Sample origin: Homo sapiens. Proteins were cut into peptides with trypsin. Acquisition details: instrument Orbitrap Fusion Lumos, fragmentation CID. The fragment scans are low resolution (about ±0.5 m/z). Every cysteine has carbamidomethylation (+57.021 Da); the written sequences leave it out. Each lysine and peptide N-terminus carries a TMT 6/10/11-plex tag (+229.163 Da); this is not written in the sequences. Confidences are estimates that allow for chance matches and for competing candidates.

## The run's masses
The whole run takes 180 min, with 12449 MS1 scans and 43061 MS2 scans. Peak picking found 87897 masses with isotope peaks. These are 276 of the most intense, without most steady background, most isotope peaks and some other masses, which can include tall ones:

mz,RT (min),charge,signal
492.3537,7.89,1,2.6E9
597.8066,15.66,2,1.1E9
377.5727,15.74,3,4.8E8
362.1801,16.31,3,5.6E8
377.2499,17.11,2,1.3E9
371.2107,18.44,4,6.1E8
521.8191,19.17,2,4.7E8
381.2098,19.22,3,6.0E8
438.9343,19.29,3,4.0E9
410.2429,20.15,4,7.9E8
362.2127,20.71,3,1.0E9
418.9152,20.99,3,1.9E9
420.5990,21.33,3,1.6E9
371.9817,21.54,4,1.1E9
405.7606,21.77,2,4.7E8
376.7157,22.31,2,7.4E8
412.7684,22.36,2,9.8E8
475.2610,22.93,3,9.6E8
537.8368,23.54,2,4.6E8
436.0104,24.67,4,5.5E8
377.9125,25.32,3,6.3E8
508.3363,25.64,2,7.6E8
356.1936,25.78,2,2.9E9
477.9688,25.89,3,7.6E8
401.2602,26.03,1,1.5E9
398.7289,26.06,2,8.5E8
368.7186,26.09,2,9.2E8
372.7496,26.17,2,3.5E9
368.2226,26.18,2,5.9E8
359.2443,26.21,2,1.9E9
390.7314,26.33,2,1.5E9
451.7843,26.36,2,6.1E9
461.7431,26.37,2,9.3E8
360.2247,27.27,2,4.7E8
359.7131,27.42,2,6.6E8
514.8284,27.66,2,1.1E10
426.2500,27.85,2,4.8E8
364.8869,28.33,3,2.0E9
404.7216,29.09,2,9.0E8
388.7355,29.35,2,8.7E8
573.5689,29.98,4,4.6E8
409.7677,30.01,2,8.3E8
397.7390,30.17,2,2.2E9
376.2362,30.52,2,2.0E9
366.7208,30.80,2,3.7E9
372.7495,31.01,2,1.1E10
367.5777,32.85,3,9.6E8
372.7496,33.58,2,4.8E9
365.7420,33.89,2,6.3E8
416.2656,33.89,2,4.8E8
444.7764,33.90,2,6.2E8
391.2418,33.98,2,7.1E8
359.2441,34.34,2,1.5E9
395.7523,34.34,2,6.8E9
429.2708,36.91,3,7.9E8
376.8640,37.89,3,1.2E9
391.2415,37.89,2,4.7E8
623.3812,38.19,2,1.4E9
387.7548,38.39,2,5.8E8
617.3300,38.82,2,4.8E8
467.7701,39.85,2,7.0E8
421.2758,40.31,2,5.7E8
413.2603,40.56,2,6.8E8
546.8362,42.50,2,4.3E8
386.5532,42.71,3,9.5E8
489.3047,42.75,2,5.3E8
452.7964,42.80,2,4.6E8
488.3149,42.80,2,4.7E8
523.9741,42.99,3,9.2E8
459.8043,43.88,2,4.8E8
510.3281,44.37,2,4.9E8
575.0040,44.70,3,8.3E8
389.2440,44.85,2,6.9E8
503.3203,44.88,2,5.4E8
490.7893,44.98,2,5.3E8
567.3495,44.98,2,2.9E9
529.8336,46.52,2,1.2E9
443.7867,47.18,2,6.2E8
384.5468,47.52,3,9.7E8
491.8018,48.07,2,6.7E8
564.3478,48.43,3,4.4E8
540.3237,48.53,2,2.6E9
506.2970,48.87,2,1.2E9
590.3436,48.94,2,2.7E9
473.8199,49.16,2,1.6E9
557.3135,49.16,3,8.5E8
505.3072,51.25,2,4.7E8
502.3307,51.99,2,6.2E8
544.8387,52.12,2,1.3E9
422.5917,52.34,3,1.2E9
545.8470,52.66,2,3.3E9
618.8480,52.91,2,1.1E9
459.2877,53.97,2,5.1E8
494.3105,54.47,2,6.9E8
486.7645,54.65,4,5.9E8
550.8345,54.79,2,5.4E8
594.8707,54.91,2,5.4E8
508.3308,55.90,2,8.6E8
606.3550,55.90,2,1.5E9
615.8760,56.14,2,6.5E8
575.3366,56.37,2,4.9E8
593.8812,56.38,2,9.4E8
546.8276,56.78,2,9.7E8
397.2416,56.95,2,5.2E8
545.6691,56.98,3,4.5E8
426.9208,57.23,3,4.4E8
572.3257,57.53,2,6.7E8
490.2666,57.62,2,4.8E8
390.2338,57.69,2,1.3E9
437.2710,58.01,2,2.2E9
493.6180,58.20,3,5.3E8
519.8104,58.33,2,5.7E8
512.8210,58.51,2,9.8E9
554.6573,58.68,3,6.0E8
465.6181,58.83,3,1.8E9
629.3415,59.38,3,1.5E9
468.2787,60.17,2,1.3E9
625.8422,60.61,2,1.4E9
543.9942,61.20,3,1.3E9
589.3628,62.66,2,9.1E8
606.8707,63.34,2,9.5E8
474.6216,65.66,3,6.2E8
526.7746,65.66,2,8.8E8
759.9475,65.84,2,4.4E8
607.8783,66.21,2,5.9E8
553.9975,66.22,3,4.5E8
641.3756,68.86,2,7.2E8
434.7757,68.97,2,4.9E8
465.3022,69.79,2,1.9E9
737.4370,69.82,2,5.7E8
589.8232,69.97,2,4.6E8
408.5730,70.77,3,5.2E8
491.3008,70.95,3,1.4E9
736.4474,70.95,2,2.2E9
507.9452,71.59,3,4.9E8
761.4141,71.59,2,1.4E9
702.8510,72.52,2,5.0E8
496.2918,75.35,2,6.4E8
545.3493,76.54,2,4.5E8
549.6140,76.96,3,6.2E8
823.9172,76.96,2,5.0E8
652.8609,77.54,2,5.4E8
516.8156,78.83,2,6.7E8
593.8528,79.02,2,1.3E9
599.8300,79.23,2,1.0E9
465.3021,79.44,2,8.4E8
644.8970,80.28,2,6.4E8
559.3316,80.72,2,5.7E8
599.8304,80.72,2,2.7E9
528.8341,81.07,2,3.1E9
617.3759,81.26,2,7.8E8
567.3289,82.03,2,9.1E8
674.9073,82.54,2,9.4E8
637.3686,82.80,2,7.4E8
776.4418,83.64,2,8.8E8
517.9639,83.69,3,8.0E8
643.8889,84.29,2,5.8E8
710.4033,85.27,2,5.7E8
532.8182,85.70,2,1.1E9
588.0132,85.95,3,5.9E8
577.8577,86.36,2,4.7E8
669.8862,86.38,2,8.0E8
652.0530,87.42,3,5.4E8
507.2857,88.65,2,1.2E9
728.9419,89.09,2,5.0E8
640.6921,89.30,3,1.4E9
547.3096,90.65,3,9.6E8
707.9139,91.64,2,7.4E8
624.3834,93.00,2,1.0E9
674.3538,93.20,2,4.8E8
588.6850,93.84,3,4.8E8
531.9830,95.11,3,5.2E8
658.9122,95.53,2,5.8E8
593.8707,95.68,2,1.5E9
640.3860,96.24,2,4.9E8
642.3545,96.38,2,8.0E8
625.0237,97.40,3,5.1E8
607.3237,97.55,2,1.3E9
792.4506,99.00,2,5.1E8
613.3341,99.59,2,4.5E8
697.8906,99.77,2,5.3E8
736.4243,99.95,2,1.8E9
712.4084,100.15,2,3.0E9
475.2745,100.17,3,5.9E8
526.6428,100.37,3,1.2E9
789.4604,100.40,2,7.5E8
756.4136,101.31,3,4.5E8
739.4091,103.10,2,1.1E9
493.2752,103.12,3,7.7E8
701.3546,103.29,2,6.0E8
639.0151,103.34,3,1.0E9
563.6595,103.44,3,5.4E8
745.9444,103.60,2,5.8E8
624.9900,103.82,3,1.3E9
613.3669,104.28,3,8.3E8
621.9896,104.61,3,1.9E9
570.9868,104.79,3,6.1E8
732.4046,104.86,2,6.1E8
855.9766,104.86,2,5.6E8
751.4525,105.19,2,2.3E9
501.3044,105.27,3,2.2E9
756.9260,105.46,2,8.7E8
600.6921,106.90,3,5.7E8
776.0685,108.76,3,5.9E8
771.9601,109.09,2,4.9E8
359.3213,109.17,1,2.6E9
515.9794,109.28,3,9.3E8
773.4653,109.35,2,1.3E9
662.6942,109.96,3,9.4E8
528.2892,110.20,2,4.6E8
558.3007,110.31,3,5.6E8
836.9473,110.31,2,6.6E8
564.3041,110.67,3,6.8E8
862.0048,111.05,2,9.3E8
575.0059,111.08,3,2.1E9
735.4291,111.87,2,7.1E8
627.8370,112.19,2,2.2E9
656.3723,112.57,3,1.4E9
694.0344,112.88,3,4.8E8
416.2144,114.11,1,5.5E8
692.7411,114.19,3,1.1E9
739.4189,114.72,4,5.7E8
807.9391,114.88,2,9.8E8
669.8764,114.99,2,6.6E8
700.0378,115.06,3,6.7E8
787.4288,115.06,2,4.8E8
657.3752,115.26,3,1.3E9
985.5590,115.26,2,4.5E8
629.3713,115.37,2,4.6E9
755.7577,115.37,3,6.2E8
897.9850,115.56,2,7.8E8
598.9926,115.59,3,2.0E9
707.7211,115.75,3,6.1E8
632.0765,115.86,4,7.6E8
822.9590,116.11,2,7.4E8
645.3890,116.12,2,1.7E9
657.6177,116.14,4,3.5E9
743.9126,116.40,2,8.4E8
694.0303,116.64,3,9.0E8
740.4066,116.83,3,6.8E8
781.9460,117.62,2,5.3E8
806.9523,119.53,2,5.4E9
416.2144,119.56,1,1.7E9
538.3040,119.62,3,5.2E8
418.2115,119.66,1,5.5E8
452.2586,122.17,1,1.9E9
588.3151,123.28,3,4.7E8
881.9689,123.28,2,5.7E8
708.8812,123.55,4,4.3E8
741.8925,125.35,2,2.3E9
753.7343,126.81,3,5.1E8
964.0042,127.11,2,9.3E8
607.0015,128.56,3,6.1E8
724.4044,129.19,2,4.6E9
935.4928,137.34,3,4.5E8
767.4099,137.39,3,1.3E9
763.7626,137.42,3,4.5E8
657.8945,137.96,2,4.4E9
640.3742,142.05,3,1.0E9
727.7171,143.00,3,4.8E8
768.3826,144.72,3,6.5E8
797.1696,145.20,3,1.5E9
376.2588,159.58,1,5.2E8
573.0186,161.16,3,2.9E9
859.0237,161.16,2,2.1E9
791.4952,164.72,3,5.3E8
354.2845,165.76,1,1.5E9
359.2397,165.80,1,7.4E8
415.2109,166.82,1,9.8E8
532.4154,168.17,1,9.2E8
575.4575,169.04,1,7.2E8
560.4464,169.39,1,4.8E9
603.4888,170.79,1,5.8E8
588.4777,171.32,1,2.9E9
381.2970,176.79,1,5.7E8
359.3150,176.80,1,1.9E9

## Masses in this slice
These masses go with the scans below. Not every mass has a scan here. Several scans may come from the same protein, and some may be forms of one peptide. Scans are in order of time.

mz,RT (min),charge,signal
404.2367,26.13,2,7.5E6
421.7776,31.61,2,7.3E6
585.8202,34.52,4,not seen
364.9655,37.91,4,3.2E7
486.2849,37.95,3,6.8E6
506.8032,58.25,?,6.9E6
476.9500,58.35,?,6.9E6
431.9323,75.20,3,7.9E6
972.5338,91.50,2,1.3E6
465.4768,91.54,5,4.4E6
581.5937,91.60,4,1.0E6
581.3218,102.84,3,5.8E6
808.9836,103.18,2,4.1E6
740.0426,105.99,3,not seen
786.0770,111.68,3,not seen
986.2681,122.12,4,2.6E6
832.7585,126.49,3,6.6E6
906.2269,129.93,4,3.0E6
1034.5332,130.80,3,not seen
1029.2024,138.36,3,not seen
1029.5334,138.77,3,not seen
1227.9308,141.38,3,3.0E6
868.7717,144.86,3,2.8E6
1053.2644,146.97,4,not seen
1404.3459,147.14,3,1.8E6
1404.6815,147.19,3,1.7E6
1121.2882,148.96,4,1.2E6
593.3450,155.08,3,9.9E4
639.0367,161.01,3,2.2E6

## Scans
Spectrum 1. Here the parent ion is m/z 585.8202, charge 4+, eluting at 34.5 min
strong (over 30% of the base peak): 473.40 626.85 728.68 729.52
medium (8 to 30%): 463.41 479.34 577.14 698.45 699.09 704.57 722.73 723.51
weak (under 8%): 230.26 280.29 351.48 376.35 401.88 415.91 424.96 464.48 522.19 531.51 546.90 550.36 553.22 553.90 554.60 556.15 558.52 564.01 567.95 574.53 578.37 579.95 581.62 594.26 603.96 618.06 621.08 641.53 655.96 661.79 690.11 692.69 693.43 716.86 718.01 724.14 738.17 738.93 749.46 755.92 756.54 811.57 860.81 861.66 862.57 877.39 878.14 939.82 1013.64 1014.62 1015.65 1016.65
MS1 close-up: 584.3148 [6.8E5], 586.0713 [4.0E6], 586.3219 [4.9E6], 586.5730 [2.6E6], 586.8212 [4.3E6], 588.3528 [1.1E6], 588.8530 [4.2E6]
Fragment matches:
y2 +SK 463.41
y5 +GND 749.46
y8++ +CEK 698.45
y9++ +D 755.92
y11++ +NE 877.39
b4++ 473.40
b10+++ 626.85
y2 M+1 464.48
Candidates: {"KNEDCEKGNDSK": "99%"}
Source protein: U3 small nucleolar RNA-associated protein NOL7 (NOL7, Q9UMY1)

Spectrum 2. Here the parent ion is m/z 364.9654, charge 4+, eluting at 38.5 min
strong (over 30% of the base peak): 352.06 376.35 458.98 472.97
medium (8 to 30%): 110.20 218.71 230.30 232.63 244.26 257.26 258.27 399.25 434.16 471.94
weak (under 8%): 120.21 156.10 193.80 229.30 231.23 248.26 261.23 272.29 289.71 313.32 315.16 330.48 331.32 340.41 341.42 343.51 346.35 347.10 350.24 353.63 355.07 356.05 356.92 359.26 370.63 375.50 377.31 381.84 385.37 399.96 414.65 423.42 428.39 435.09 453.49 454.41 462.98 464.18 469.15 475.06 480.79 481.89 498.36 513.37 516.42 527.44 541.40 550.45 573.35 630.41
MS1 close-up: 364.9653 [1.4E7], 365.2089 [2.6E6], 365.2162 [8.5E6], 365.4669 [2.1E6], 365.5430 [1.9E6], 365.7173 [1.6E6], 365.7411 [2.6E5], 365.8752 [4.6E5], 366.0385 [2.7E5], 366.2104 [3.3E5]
Fragment matches:
y1 +K 376.35
y2 +H 513.37
y2++ 257.26
y6++ 471.94
b5++ 399.25
b6++ +F 472.97
imm(H) 110.20
imm(F) 120.21
y1 M+1 377.31
Candidates: {"REPQGFHK": "99%"}
Source protein: Cation-independent mannose-6-phosphate receptor (IGF2R, P11717)

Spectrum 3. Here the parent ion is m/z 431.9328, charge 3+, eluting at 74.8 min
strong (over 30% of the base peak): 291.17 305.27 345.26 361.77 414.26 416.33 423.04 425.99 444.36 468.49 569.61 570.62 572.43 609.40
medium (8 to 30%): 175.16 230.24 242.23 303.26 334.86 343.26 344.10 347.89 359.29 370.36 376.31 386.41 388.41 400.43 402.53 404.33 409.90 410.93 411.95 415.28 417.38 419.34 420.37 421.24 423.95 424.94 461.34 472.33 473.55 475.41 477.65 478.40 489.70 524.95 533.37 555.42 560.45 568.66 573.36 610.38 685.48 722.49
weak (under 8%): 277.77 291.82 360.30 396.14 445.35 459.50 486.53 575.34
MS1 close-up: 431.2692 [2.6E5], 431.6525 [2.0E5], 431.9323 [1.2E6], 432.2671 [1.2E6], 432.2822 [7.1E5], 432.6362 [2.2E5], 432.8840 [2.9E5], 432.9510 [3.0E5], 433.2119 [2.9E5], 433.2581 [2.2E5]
Fragment matches:
y1 +R 175.16
y3 +VA 345.26
y5 +QV 572.43
y6 +L 685.48
y6++ 343.26
y7++ +H 411.95
y8++ +L 468.49
b1 +E 359.29
b2 +L 472.33
b3 +H 609.40
b3++ 305.27
b4 +L 722.49
b4++ 361.77
b6++ +QV 475.41
b7++ +V 524.95
b8++ +A 560.45
y5-H2O++ 277.77
y8-H2O++ 459.50
y4 or a2 444.36
b1 M+1 360.30
y5 M+1 573.36
b3 M+1 610.38
Candidates: {"ELHLQVVAR": "99%"}
Source protein: Conserved oligomeric Golgi complex subunit 5 (COG5, Q9UP83)

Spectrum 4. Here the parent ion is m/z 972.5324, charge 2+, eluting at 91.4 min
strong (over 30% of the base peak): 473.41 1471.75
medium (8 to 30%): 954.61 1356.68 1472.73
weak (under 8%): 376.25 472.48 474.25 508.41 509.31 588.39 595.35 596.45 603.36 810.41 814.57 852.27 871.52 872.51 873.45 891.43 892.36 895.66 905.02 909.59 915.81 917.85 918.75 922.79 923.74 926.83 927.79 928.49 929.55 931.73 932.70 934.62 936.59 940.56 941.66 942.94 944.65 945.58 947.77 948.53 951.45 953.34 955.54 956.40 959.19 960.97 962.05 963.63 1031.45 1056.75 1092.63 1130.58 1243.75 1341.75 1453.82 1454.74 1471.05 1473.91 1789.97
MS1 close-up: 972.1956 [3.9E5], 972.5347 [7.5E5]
Fragment matches:
y1 +K 376.25
y2 +P 473.41
y3 +D 588.39
y5 +LL 814.57
y10 1341.75
b4 603.36
b7 +PGN 871.52
b8 +C 1031.45
b9 +V 1130.58
b10 +L 1243.75
b11 +L 1356.68
b12 +D 1471.75
y6-H2O 895.66
b12-H2O 1453.82
b12-NH3 1454.74
precursor-H2O++ 963.63
y2 M+1 474.25
b7 M+1 872.51
b12 M+1 1472.73
Candidates: {"GQTSPGNCVLLDPK": "99%"}
Source protein: Lymphocyte antigen 75 (LY75, O60449)

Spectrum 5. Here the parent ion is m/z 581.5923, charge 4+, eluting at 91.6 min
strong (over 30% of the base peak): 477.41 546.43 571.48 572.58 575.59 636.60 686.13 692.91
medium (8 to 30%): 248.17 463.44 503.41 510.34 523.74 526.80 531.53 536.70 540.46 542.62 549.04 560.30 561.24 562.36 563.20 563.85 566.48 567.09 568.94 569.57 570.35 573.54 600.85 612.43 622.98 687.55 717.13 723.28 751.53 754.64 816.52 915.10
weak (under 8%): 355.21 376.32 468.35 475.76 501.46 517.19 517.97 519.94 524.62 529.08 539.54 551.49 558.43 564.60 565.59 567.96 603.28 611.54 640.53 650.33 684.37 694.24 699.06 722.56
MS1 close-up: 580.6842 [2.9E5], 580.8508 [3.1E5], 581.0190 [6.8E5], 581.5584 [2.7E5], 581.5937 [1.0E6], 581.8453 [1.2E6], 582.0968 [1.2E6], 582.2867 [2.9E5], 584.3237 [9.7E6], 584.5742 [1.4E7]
Fragment matches:
y4 468.35
y11++ 622.98
y12++ +E 687.55
y13++ +Q 751.53
y15+++ +PL 571.48
b4 612.43
b9++ 575.59
Candidates: {"SVPVPLQEAPQQRPVVPPR": "90%"}
Source protein: SH3 and PX domain-containing protein 2B (SH3PXD2B, A1X283)

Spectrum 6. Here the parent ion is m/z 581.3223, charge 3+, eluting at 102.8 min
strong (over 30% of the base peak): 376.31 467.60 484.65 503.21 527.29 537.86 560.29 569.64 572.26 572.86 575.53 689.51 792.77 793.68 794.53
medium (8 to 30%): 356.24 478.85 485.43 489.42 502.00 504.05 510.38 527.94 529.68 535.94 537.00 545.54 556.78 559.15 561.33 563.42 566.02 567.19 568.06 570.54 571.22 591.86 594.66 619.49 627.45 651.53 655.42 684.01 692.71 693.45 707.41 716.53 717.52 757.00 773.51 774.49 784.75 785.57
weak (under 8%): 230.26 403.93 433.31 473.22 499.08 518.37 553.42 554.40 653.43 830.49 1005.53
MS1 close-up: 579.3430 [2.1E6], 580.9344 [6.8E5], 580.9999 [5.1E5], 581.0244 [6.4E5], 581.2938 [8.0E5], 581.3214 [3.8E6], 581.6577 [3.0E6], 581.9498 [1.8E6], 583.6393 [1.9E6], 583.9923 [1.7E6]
Fragment matches:
y1 +K 376.31
y2 +I 489.42
y3 +A 560.29
y4 +E 689.51
b4 716.53
b7++ +LSD(na) 527.29
b8++ +E 591.86
b7-H2O++ 518.37
b10++ or y10-H2O++ 684.01
y3 M+1 561.33
Candidates: {"QNMILSDEAIK + a sodium ion in place of a proton (+21.982 Da) (site open)": "40%"}
Source protein: Transport and Golgi organization protein 1 homolog (MIA3, Q5JRA6), if the peptide is right

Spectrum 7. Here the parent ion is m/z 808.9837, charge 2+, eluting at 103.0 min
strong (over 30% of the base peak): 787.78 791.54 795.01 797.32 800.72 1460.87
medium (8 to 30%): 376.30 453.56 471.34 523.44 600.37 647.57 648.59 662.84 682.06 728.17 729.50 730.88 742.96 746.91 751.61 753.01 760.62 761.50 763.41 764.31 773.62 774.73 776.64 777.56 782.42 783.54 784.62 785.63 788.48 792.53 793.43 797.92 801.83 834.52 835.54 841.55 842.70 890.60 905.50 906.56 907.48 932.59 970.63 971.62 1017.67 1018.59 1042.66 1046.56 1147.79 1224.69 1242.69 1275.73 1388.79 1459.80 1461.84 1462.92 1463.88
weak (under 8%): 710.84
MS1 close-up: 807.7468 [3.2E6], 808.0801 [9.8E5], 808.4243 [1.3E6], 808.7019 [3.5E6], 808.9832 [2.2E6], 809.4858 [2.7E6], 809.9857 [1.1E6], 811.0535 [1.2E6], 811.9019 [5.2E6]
Fragment matches:
y1 +K 376.30
y4 +ATV 647.57
y5 +E 776.64
y7 +QL 1017.67
b2 +LQ 471.34
b3 +E 600.37
b5 +QL 841.55
b6 +E 970.63
b9-NH3 1224.69
y4 M+1 648.59
Candidates: {"LQEQLEATVK": "99%"}
Source protein: Spindle assembly abnormal protein 6 homolog (SASS6, Q6UVJ0)

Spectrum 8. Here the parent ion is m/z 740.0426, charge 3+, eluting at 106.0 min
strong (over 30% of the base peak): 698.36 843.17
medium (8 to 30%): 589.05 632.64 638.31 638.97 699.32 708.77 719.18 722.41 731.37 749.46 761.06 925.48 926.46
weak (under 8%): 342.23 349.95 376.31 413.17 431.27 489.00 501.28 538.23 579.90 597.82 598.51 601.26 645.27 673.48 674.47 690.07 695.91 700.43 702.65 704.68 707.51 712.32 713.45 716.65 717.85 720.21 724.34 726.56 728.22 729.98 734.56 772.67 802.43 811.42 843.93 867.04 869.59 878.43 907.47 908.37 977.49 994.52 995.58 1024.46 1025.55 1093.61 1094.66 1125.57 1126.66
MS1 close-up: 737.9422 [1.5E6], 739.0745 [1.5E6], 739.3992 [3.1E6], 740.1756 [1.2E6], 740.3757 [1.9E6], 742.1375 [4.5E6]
Fragment matches:
y4 601.26
y5 +P 698.36
y6 +I 811.42
y7 +N 925.48
y8 +V 1024.46
y9 +T 1125.57
y12++ +FSV 729.98
b3 +VGD 501.28
b5 +TA 673.48
b8 +SFS 994.52
b9 +V 1093.61
b13++ 761.06
b10-H2O++ 589.05
b11-H2O++ 638.31
y5 M+1 699.32
y7 M+1 926.46
y8 M+1 1025.55
b9 M+1 1094.66
y9 M+1 1126.66
Candidates: {"VGDTASFSVTVNIPHCER": "99%"}
Source protein: Integrin beta-6 (ITGB6, P18564)

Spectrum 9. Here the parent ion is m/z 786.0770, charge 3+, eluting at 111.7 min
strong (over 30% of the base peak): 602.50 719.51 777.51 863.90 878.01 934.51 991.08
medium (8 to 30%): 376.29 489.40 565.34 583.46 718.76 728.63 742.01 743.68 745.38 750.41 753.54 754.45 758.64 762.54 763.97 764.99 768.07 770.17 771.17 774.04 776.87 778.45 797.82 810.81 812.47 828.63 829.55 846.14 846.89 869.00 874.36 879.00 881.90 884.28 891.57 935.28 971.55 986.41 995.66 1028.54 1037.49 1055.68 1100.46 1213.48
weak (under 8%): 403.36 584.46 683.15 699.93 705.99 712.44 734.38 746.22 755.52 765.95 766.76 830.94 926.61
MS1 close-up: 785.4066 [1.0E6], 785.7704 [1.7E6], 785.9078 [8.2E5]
Fragment matches:
y1 +K 376.29
y2 +L 489.40
y3 +L 602.50
y11++ 742.01
b7 874.36
b8 +Y 1037.49
b10++ +GA 583.46
b15++ 878.01
b16++ +L 934.51
b17++ +L 991.08
b15-H2O++ 869.00
b14-H2O++ or y5-NH3 812.47
Candidates: {"DSSNGAIYGADCSNILLK": "90%"}
Source protein: Serine-protein kinase ATM (ATM, Q13315)

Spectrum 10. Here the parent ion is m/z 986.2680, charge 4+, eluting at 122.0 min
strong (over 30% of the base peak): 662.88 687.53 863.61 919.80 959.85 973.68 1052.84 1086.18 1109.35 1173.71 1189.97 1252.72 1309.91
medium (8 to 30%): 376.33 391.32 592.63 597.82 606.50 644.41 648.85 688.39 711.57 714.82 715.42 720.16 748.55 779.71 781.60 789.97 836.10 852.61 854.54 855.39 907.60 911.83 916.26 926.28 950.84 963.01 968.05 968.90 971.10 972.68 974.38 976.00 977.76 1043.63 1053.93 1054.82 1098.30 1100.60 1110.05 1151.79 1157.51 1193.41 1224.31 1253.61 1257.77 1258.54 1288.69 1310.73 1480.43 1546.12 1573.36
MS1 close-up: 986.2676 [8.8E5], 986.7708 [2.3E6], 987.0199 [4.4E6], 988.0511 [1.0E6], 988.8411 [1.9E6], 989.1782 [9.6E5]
Fragment matches:
y1 +K 376.33
y4 +PVD 687.53
y10++ 779.71
y12++ +CL 916.26
y13++ +S 959.85
y15++ +EG 1052.84
y16++ +L 1109.35
y17++ +E 1173.71
y18++ +T 1224.31
y19++ +G 1252.72
y20++ +N 1309.91
y23++ +NNL 1480.43
y24++ +M 1546.12
y25+++ +A 1054.82
b4 644.41
b5 +H 781.60
b5++ 391.32
b6 +A 852.61
b9++ +MNN 606.50
b10++ +L 662.88
b11++ +N 720.16
b12++ +G 748.55
b14++ +TE 863.61
b15++ +L 919.80
b21++ 1257.77
b26+++ 1086.18
b29+++ +PVD 1189.97
b20++ or b9-H2O 1193.41
y4 M+1 688.39
Candidates: {"EDAVHAMNNLNGTELEGSCLEVTLAKPVDK": "99%"}
Source protein: RNA-binding protein 47 (RBM47, A0AV96)

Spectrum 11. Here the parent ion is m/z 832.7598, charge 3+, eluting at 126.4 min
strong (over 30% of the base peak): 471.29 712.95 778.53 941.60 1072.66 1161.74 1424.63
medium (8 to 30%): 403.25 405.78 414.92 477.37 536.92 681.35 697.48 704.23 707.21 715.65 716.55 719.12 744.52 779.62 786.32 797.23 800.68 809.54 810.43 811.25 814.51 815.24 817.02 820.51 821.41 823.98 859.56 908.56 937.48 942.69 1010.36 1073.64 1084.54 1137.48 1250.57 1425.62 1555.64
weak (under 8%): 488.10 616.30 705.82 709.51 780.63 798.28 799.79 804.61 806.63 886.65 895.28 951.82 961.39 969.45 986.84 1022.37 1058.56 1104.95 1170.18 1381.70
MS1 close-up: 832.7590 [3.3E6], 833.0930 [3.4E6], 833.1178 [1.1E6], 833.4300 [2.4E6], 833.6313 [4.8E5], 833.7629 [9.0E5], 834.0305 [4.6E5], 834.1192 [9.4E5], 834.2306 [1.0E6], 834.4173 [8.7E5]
Fragment matches:
y3 +DIR 403.25
y5 +DY 681.35
y6 +Q 809.54
y7 +Q 937.48
y8 +F 1084.54
y11 +PNE 1424.63
y11++ 712.95
y12 +M 1555.64
y12++ 778.53
b6++ 414.92
b7 +I 941.60
b7++ 471.29
b8 +M 1072.66
b8++ 536.92
b11++ +PNE 707.21
b14++ +FQQ 908.56
b17++ +DYD 1104.95
b18++ +I 1161.74
b5-H2O 697.48
y6 M+1 810.43
b7 M+1 942.69
b8 M+1 1073.64
y11 M+1 1425.62
Candidates: {"TPVSTIIMPNEFQQDYDIR": "90%"}
Source protein: Lymphocyte antigen 75 (LY75, O60449)

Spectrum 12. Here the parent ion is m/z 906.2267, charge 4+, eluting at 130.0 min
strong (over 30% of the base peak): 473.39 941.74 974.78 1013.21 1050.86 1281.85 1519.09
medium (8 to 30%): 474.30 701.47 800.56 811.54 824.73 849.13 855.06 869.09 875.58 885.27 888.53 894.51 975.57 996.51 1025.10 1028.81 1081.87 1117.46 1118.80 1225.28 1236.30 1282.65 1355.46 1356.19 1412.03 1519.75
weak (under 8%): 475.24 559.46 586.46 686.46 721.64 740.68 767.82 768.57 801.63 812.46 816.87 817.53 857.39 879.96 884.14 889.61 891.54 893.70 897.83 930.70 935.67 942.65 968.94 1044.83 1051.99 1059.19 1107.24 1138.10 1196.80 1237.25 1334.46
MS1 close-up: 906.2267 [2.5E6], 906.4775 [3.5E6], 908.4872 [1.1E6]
Fragment matches:
y2 +PK 473.39
y3 +I 586.46
y4 +D 701.47
y5 +V 800.56
y17++ 1044.83
b9++ 686.46
b11++ +YS 811.54
b12++ +D 869.09
b14++ +PD 974.78
b16++ +NV 1081.87
b18++ +DD 1196.80
b20++ +GL 1281.85
b21++ +F 1355.46
b22++ +I 1412.03
b24++ +VD 1519.09
b19++ or y20-H2O++ 1225.28
y2 M+1 474.30
y5 M+1 801.63
Candidates: {"QGKPQSATDYSDPDNVDDGLFIVDIPK": "99%"}
Source protein: Transport and Golgi organization protein 1 homolog (MIA3, Q5JRA6)

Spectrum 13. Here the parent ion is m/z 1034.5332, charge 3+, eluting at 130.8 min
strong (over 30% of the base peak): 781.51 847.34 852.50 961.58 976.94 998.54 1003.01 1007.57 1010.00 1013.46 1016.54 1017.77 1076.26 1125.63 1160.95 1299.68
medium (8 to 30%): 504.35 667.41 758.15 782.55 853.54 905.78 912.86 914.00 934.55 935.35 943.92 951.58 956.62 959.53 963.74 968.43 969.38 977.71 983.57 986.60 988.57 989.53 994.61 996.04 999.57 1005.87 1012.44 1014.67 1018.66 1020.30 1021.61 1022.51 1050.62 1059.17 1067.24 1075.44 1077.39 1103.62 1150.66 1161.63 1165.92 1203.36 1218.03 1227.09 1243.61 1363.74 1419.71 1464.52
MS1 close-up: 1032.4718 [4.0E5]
Fragment matches:
y2 +QK 504.35
y3 +Y 667.41
y4 +N 781.51
y5 +A 852.50
y6 +V 951.58
y7 +V 1050.62
y15++ 1013.46
b8 961.58
b12 1419.71
b16++ 976.94
b18++ +VV 1076.26
b19++ +V 1125.63
b20++ +A 1160.95
b21++ +N 1218.03
b22++ +Y 1299.68
b23++ +Q 1363.74
y6-NH3 934.55
b18-H2O++ 1067.24
y4 M+1 782.55
y5 M+1 853.54
Candidates: {"SGGDQTSVDPM(ox)VLEQYVVVANYQK": "90%"}
Source protein: SH3 and PX domain-containing protein 2B (SH3PXD2B, A1X283)

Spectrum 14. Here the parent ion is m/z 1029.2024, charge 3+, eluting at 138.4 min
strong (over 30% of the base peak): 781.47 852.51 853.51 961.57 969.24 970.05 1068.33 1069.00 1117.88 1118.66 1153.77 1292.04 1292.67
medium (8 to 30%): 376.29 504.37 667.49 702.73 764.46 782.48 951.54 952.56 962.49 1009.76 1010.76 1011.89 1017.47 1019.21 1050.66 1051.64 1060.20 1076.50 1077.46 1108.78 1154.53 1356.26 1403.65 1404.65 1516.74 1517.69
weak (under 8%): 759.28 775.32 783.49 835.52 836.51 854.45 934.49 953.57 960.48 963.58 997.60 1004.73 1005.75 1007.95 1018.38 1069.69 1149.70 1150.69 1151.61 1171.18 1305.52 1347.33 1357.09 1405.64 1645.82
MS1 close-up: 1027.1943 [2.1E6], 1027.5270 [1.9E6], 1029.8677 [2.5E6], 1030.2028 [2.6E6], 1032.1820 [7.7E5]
Against scan 13, the neutral mass is about 15.99 Da lighter. Shared peaks include scan 13's b8, y2, y3, y4, y5, y6 and y7. Shifted by that mass, divided by the ion's charge: that scan's b12 to 1403.65, b16++ to 969.24, b18++ to 1068.33, b19++ to 1117.88, b22++ to 1292.04.
Fragment matches:
y1 +K 376.29
y2 +Q 504.37
y3 +Y 667.49
y4 +N 781.47
y5 +A 852.51
y6 +V 951.54
y7 +V 1050.66
y8 +V 1149.70
y15++ 1005.75
b6 775.32
b8 +SV 961.57
b9 +D 1076.50
b12 +PMV 1403.65
b12++ 702.73
b13 +L 1516.74
b14 +E 1645.82
b16++ +QY 969.24
b18++ +VV 1068.33
b19++ +V 1117.88
b22++ +ANY 1292.04
y4-NH3 764.46
y5-NH3 835.52
y6-NH3 934.49
b17-H2O++ 1009.76
b19-H2O++ 1108.78
y4 M+1 782.48
y5 M+1 853.51
y6 M+1 952.56
b8 M+1 962.49
y7 M+1 1051.64
b9 M+1 1077.46
y8 M+1 1150.69
b13 M+1 1517.69
Candidates: {"SGGDQTSVDPMVLEQYVVVANYQK": "99%"}
Source protein: SH3 and PX domain-containing protein 2B (SH3PXD2B, A1X283)

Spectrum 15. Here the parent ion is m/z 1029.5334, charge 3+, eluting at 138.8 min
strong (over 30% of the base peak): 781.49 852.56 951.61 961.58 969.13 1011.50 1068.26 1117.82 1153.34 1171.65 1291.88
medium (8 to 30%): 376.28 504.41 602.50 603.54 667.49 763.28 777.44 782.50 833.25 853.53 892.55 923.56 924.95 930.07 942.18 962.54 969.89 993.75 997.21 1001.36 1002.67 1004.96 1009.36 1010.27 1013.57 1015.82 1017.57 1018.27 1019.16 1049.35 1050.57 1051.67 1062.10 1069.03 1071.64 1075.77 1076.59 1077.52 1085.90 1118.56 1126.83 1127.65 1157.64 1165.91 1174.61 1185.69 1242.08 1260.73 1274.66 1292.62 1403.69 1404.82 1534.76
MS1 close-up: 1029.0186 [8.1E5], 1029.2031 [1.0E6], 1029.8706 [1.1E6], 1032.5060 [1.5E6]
Fragment matches:
y1 +K 376.28
y2 +Q 504.41
y3 +Y 667.49
y4 +N 781.49
y5 +A 852.56
y6 +V 951.61
y7 +V 1050.57
b8 961.58
b12 1403.69
b16++ 969.13
b18++ +VV 1068.26
b19++ +V 1117.82
b20++ +A 1153.34
b22++ +NY 1291.88
y4 M+1 782.50
y5 M+1 853.53
b8 M+1 962.54
y7 M+1 1051.67
Candidates: {"SGGDQTSVDPMVLEQYVVVANYQK with an M+1 precursor": "85%"}
Source protein: SH3 and PX domain-containing protein 2B (SH3PXD2B, A1X283)

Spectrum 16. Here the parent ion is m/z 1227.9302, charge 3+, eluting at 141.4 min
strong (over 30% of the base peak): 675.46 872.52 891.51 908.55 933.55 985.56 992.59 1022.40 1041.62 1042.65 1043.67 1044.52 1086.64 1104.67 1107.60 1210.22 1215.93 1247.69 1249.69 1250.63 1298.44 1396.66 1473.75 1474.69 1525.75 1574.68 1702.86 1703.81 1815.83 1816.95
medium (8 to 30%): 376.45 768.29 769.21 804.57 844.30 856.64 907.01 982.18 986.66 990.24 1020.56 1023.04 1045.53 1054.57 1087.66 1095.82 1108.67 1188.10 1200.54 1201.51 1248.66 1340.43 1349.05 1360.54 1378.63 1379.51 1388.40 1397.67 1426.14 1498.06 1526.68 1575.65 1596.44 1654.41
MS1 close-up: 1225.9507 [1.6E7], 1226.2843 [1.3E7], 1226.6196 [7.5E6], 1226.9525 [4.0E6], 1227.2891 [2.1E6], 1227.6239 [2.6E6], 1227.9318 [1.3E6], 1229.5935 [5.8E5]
Fragment matches:
y1 +K 376.45
y4 +GQN 675.46
y5 +E 804.57
y6 +S 891.51
y7 +E 1020.56
y8 +S 1107.60
y10 +CE 1396.66
y11 +E 1525.75
y14++ +NLL 933.55
y15++ +L 990.24
y17++ +TQ 1104.67
y20++ +NCI 1298.44
y21++ +T 1349.05
y24++ +NAL 1498.06
b6 872.52
b7 +L 985.56
b8 +T 1086.64
b9 +N 1200.54
b10 +C 1360.54
b11 +I 1473.75
b12 +T 1574.68
b13 +Q 1702.86
b14 +L 1815.83
b14++ 908.55
b16++ +NL 1022.40
b26++ 1596.44
y10-H2O 1378.63
b7 M+1 986.66
b8 M+1 1087.66
y8 M+1 1108.67
b9 M+1 1201.51
y10 M+1 1397.67
b11 M+1 1474.69
y11 M+1 1526.68
b12 M+1 1575.65
b13 M+1 1703.81
b14 M+1 1816.95
Candidates: {"DDNINALTNCITQLNLLECESESEGQNK with an M+1 precursor": "90%"}
Source protein: Transport and Golgi organization protein 1 homolog (MIA3, Q5JRA6)

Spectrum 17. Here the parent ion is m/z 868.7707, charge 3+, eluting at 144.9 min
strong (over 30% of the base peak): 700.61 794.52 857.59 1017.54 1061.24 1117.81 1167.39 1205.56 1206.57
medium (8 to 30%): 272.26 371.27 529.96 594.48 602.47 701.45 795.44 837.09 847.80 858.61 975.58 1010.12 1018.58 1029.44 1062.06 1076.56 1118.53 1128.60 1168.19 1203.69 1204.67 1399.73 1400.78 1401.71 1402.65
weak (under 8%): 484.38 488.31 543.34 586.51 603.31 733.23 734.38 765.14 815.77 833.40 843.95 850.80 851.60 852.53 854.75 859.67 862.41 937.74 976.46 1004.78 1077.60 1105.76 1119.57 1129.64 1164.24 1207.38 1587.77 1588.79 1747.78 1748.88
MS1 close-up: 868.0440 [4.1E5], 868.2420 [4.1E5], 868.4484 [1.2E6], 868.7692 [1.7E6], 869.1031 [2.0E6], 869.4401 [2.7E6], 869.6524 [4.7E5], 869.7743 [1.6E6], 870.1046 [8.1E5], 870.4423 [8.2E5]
Fragment matches:
y2 +PR 272.26
y3 +V 371.27
y4 +L 484.38
y7 +PYL 857.59
y8 +C 1017.54
y9 +W 1203.69
y9++ 602.47
y11 +PV 1399.73
y11++ 700.61
y12++ +E 765.14
y13++ +T 815.77
b4 733.23
b5 +E 862.41
b6 +L 975.58
b6++ 488.31
b7 +T 1076.56
b8 +E 1205.56
b11 +PVW 1587.77
b11++ 794.52
b12 +C 1747.78
b14++ +PY 1004.78
b15++ +L 1061.24
b16++ +L 1117.81
b17++ +V 1167.39
y7 M+1 858.61
b6 M+1 976.46
y8 M+1 1018.58
b7 M+1 1077.60
y9 M+1 1204.67
b8 M+1 1206.57
y11 M+1 1400.78
b11 M+1 1588.79
b12 M+1 1748.88
Candidates: {"MDEQELTEPVWCPYLLVPR": "99%"}
Source protein: WD repeat-containing protein 11 (WDR11, Q9BZH6)

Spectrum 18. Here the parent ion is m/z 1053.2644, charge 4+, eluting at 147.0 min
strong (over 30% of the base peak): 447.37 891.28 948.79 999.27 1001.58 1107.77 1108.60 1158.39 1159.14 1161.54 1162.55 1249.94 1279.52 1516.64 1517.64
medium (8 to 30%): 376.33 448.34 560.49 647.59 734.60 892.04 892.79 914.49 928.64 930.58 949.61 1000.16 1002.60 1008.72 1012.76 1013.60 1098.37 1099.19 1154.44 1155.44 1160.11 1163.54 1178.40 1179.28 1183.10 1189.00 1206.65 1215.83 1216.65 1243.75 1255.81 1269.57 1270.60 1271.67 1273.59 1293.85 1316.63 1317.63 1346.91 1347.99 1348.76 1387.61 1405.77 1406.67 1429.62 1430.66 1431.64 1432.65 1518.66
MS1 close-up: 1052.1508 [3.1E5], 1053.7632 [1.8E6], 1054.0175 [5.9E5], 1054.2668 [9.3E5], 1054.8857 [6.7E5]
Fragment matches:
y1 +K 376.33
y2 +A 447.37
y3 +L 560.49
y4 +S 647.59
y5 +S 734.60
y14++ 891.28
y15++ +D 948.79
y16++ +T 999.27
y18++ +VV 1098.37
y19++ +C 1178.40
y22++ +PLE 1347.99
b5 930.58
b6 +A 1001.58
b7 +C 1161.54
b9 +PE 1387.61
b10 +E 1516.64
b13++ +PLE 928.64
b16++ +CVV 1107.77
b17++ +T 1158.39
b18++ +D 1215.83
b18-H2O++ 1206.65
b22-H2O++ 1405.77
y2 M+1 448.34
b6 M+1 1002.60
b7 M+1 1162.55
b10 M+1 1517.64
Candidates: {"WYTSYACPEEPLECVVTDPSTLEQYDLSSLAK": "90%"}
Source protein: Cation-independent mannose-6-phosphate receptor (IGF2R, P11717)

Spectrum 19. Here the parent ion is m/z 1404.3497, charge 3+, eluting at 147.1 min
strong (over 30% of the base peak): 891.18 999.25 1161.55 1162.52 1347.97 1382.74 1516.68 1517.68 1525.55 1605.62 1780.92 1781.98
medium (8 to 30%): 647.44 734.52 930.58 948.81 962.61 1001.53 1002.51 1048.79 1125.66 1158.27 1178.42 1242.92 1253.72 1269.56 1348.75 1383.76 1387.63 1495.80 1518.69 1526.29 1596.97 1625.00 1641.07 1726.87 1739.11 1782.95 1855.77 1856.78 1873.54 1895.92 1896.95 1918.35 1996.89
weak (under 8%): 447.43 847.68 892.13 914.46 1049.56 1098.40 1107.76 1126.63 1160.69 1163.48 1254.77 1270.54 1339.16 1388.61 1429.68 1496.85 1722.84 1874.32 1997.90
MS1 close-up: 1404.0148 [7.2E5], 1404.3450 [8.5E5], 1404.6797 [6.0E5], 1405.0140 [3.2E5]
Fragment matches:
y2 +AK 447.43
y4 +SL 647.44
y5 +S 734.52
y6 +L 847.68
y7 +D 962.61
y8 +Y 1125.66
y9 +Q 1253.72
y10 +E 1382.74
y11 +L 1495.80
y12 +T 1596.97
y14 +PS 1780.92
y14++ 891.18
y15 +D 1895.92
y15++ 948.81
y16++ +T 999.25
y17++ +V 1048.79
y19++ +CV 1178.42
y20++ +E 1242.92
y22++ +PL 1347.97
y25++ +PEE 1525.55
y26++ +C 1605.62
y27++ +A 1641.07
b5 930.58
b6 +A 1001.53
b7 +C 1161.55
b9 +PE 1387.63
b10 +E 1516.68
b12 +PL 1726.87
b13 +E 1855.77
b17++ 1158.27
b25++ 1625.00
b27++ +DL 1739.11
b31++ 1918.35
b30-H2O++ 1873.54
b6 M+1 1002.51
y8 M+1 1126.63
b7 M+1 1162.52
y9 M+1 1254.77
y10 M+1 1383.76
b9 M+1 1388.61
y11 M+1 1496.85
b10 M+1 1517.68
y14 M+1 1781.98
b13 M+1 1856.78
y15 M+1 1896.95
Candidates: {"WYTSYACPEEPLECVVTDPSTLEQYDLSSLAK with an M+1 precursor": "98%"}
Source protein: Cation-independent mannose-6-phosphate receptor (IGF2R, P11717)

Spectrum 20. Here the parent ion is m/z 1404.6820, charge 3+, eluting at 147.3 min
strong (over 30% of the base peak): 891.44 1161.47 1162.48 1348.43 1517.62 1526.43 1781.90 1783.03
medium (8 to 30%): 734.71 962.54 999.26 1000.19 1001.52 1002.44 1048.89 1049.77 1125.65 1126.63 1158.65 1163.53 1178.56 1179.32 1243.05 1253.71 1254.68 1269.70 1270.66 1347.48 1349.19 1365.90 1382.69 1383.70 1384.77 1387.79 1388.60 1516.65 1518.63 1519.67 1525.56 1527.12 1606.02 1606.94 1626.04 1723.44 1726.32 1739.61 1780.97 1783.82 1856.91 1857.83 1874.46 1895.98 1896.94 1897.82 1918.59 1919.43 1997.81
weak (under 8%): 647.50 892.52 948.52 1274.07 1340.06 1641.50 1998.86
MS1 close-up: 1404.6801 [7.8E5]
Fragment matches:
y4 647.50
y7 +DLS 962.54
y8 +Y 1125.65
y9 +Q 1253.71
y10 +E 1382.69
y14 1780.97
y14++ 891.44
y15 +D 1895.98
y15++ 948.52
y16++ +T 999.26
y17++ +V 1048.89
y19++ +CV 1178.56
y20++ +E 1243.05
y25++ 1525.56
b6 1001.52
b7 +C 1161.47
b10 +PEE 1516.65
b14-H2O 1997.81
b6 M+1 1002.44
y9 M+1 1254.68
b14-H2O M+1 1998.86
Candidates: {"WYTSYACPEEPLECVVTDPSTLEQYDLSSLAK with an M+2 precursor": "70%", "WYTSYACPEEPLECVVTDPSTLEQ(deam)YDLSSLAK with an M+1 precursor": "30%"}
The 1 Da shift has two readings: isotope or deamidation.
Source protein: Cation-independent mannose-6-phosphate receptor (IGF2R, P11717)

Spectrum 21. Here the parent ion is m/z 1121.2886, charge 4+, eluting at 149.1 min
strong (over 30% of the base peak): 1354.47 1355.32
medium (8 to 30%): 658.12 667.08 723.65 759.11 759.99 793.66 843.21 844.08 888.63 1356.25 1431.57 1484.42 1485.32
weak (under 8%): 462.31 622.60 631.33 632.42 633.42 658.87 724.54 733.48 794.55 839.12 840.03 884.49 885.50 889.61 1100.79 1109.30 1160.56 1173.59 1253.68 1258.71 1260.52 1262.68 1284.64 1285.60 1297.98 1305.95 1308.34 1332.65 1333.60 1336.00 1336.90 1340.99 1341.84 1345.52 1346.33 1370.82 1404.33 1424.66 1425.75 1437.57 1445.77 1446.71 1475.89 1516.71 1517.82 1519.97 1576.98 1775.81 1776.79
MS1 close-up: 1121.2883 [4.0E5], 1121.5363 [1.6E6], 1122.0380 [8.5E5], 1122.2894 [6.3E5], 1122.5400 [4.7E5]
Fragment matches:
y4 462.31
y6 +GL 632.42
y7 +T 733.48
y11 1253.68
y13 +GN 1424.66
y24++ 1305.95
y25++ +P 1354.47
b5 884.49
b7 +FE 1160.56
b9 +TA 1332.65
b9++ 667.08
b10 +L 1445.77
b10++ 723.65
b11 +A 1516.71
b11++ 759.11
b13 +CV 1775.81
b13++ 888.63
b23++ 1437.57
y6 M+1 633.42
b5 M+1 885.50
b9 M+1 1333.60
y13 M+1 1425.75
b10 M+1 1446.71
b11 M+1 1517.82
Candidates: {"NTYFEFETALACVPSPVDCQVTDLAGNEYDLTGLSTVR": "90%"}
Source protein: Cation-independent mannose-6-phosphate receptor (IGF2R, P11717)

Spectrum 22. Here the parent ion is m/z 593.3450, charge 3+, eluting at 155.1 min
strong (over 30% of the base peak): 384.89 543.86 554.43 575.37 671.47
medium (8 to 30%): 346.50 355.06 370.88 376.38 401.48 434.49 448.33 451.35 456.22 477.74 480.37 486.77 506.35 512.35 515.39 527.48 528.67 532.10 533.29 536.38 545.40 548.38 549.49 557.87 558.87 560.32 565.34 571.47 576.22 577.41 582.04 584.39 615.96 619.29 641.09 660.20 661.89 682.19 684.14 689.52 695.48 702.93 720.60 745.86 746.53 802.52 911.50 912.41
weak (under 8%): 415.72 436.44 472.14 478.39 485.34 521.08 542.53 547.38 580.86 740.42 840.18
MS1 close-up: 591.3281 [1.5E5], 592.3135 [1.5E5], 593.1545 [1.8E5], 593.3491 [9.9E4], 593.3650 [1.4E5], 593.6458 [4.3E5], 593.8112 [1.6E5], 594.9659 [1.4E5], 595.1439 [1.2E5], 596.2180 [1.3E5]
Fragment matches:
y3 +LIR 401.48
y4 +F 548.38
y5 +F 695.48
y7 +SE 911.50
y7++ 456.22
y9++ +PV 554.43
b3 +IAA 485.34
b4 +W 671.47
b5++ +P 384.89
b6++ +V 434.49
b7++ +S 477.74
b8++ +E 542.53
b9++ +F 615.96
b10++ +F 689.52
b11++ +L 745.86
b12++ +I 802.52
a5 740.42
y7 M+1 912.41
Candidates: {"IAAWPVSEFFLIR": "90%"}
Source protein: Dolichyldiphosphatase 1 (DOLPP1, Q86YN1)

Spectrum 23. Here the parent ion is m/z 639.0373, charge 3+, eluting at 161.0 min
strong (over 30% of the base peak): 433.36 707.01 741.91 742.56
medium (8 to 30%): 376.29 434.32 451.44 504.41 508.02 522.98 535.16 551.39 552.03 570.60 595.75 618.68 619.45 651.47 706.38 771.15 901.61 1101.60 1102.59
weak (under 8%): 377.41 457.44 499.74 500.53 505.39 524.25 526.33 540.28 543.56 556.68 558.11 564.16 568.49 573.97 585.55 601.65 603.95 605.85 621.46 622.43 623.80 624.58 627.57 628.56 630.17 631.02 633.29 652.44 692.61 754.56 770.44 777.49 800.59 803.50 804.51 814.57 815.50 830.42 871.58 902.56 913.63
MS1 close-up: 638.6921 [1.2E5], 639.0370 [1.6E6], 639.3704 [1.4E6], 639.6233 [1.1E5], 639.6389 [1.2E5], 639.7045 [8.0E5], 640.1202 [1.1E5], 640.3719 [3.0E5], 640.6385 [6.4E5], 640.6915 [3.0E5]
Fragment matches:
y1 +K 376.29
y2 +G 433.36
y3 +A 504.41
y4 +F 651.47
y5 +Y 814.57
y6 +G 871.58
b5 800.59
b6 +I 913.63
b6++ 457.44
b7++ +M 522.98
b8 +G 1101.60
b10++ +YF 706.38
b11++ +A 741.91
b12++ +G 770.44
b8++ or b3-H2O 551.39
y1 M+1 377.41
y2 M+1 434.32
y3 M+1 505.39
y4 M+1 652.44
y5 M+1 815.50
b8 M+1 1102.59
Candidates: {"LILACIMGYFAGK": "99%"}
Source protein: OCIA domain-containing protein 1 (OCIAD1, Q9NX40)

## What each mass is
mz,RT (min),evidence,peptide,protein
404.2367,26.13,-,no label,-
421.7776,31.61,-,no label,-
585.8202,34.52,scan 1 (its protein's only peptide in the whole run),KNEDCEKGNDSK,NOL7 (rests on one peptide)
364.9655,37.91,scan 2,REPQGFHK,IGF2R
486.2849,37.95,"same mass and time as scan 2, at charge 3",REPQGFHK,IGF2R
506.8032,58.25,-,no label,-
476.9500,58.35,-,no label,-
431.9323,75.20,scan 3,ELHLQVVAR,COG5
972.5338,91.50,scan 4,GQTSPGNCVLLDPK,LY75
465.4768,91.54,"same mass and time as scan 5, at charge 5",SVPVPLQEAPQQRPVVPPR,SH3PXD2B
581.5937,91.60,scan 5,SVPVPLQEAPQQRPVVPPR,SH3PXD2B
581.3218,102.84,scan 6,"QNMILSDEAIK plus a sodium ion in place of a proton (+21.982 Da), site not determined (only a guess)","MIA3, if the peptide is right"
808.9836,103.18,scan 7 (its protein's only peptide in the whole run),LQEQLEATVK,SASS6 (rests on one peptide)
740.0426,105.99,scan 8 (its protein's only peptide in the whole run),VGDTASFSVTVNIPHCER,ITGB6 (rests on one peptide)
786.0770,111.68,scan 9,DSSNGAIYGADCSNILLK,ATM
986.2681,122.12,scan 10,EDAVHAMNNLNGTELEGSCLEVTLAKPVDK,RBM47
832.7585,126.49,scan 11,TPVSTIIMPNEFQQDYDIR,LY75
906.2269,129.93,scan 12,QGKPQSATDYSDPDNVDDGLFIVDIPK,MIA3
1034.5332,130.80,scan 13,SGGDQTSVDPM(ox)VLEQYVVVANYQK,SH3PXD2B
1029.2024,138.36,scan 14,SGGDQTSVDPMVLEQYVVVANYQK,SH3PXD2B
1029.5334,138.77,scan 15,SGGDQTSVDPMVLEQYVVVANYQK with an M+1 precursor,SH3PXD2B
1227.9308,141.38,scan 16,DDNINALTNCITQLNLLECESESEGQNK with an M+1 precursor,MIA3
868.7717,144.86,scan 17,MDEQELTEPVWCPYLLVPR,WDR11
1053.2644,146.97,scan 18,WYTSYACPEEPLECVVTDPSTLEQYDLSSLAK,IGF2R
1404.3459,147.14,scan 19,WYTSYACPEEPLECVVTDPSTLEQYDLSSLAK with an M+1 precursor,IGF2R
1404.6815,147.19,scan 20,WYTSYACPEEPLECVVTDPSTLEQYDLSSLAK with an M+2 precursor (uncertain),IGF2R
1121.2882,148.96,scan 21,NTYFEFETALACVPSPVDCQVTDLAGNEYDLTGLSTVR,IGF2R
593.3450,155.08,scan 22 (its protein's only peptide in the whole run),IAAWPVSEFFLIR,DOLPP1 (rests on one peptide)
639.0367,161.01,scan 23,LILACIMGYFAGK,OCIAD1

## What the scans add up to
- Scans 2, 18, 19, 20 and 21: 3 peptides of Cation-independent mannose-6-phosphate receptor (IGF2R, P11717). These scans cover residues 754-785, 1066-1103 and 1286-1293 of its 2491 residues.
- Scans 4 and 11: 2 peptides of Lymphocyte antigen 75 (LY75, O60449). These scans cover residues 732-750 and 1481-1494 of its 1722 residues.
- Scans 5, 13, 14 and 15: 2 peptides of SH3 and PX domain-containing protein 2B (SH3PXD2B, A1X283). These scans cover residues 142-165 and 742-760 of its 911 residues.
- Scans 12 and 16: 2 peptides of Transport and Golgi organization protein 1 homolog (MIA3, Q5JRA6). These scans cover residues 425-451 and 1399-1426 of its 1907 residues. Scan 6 may belong here too.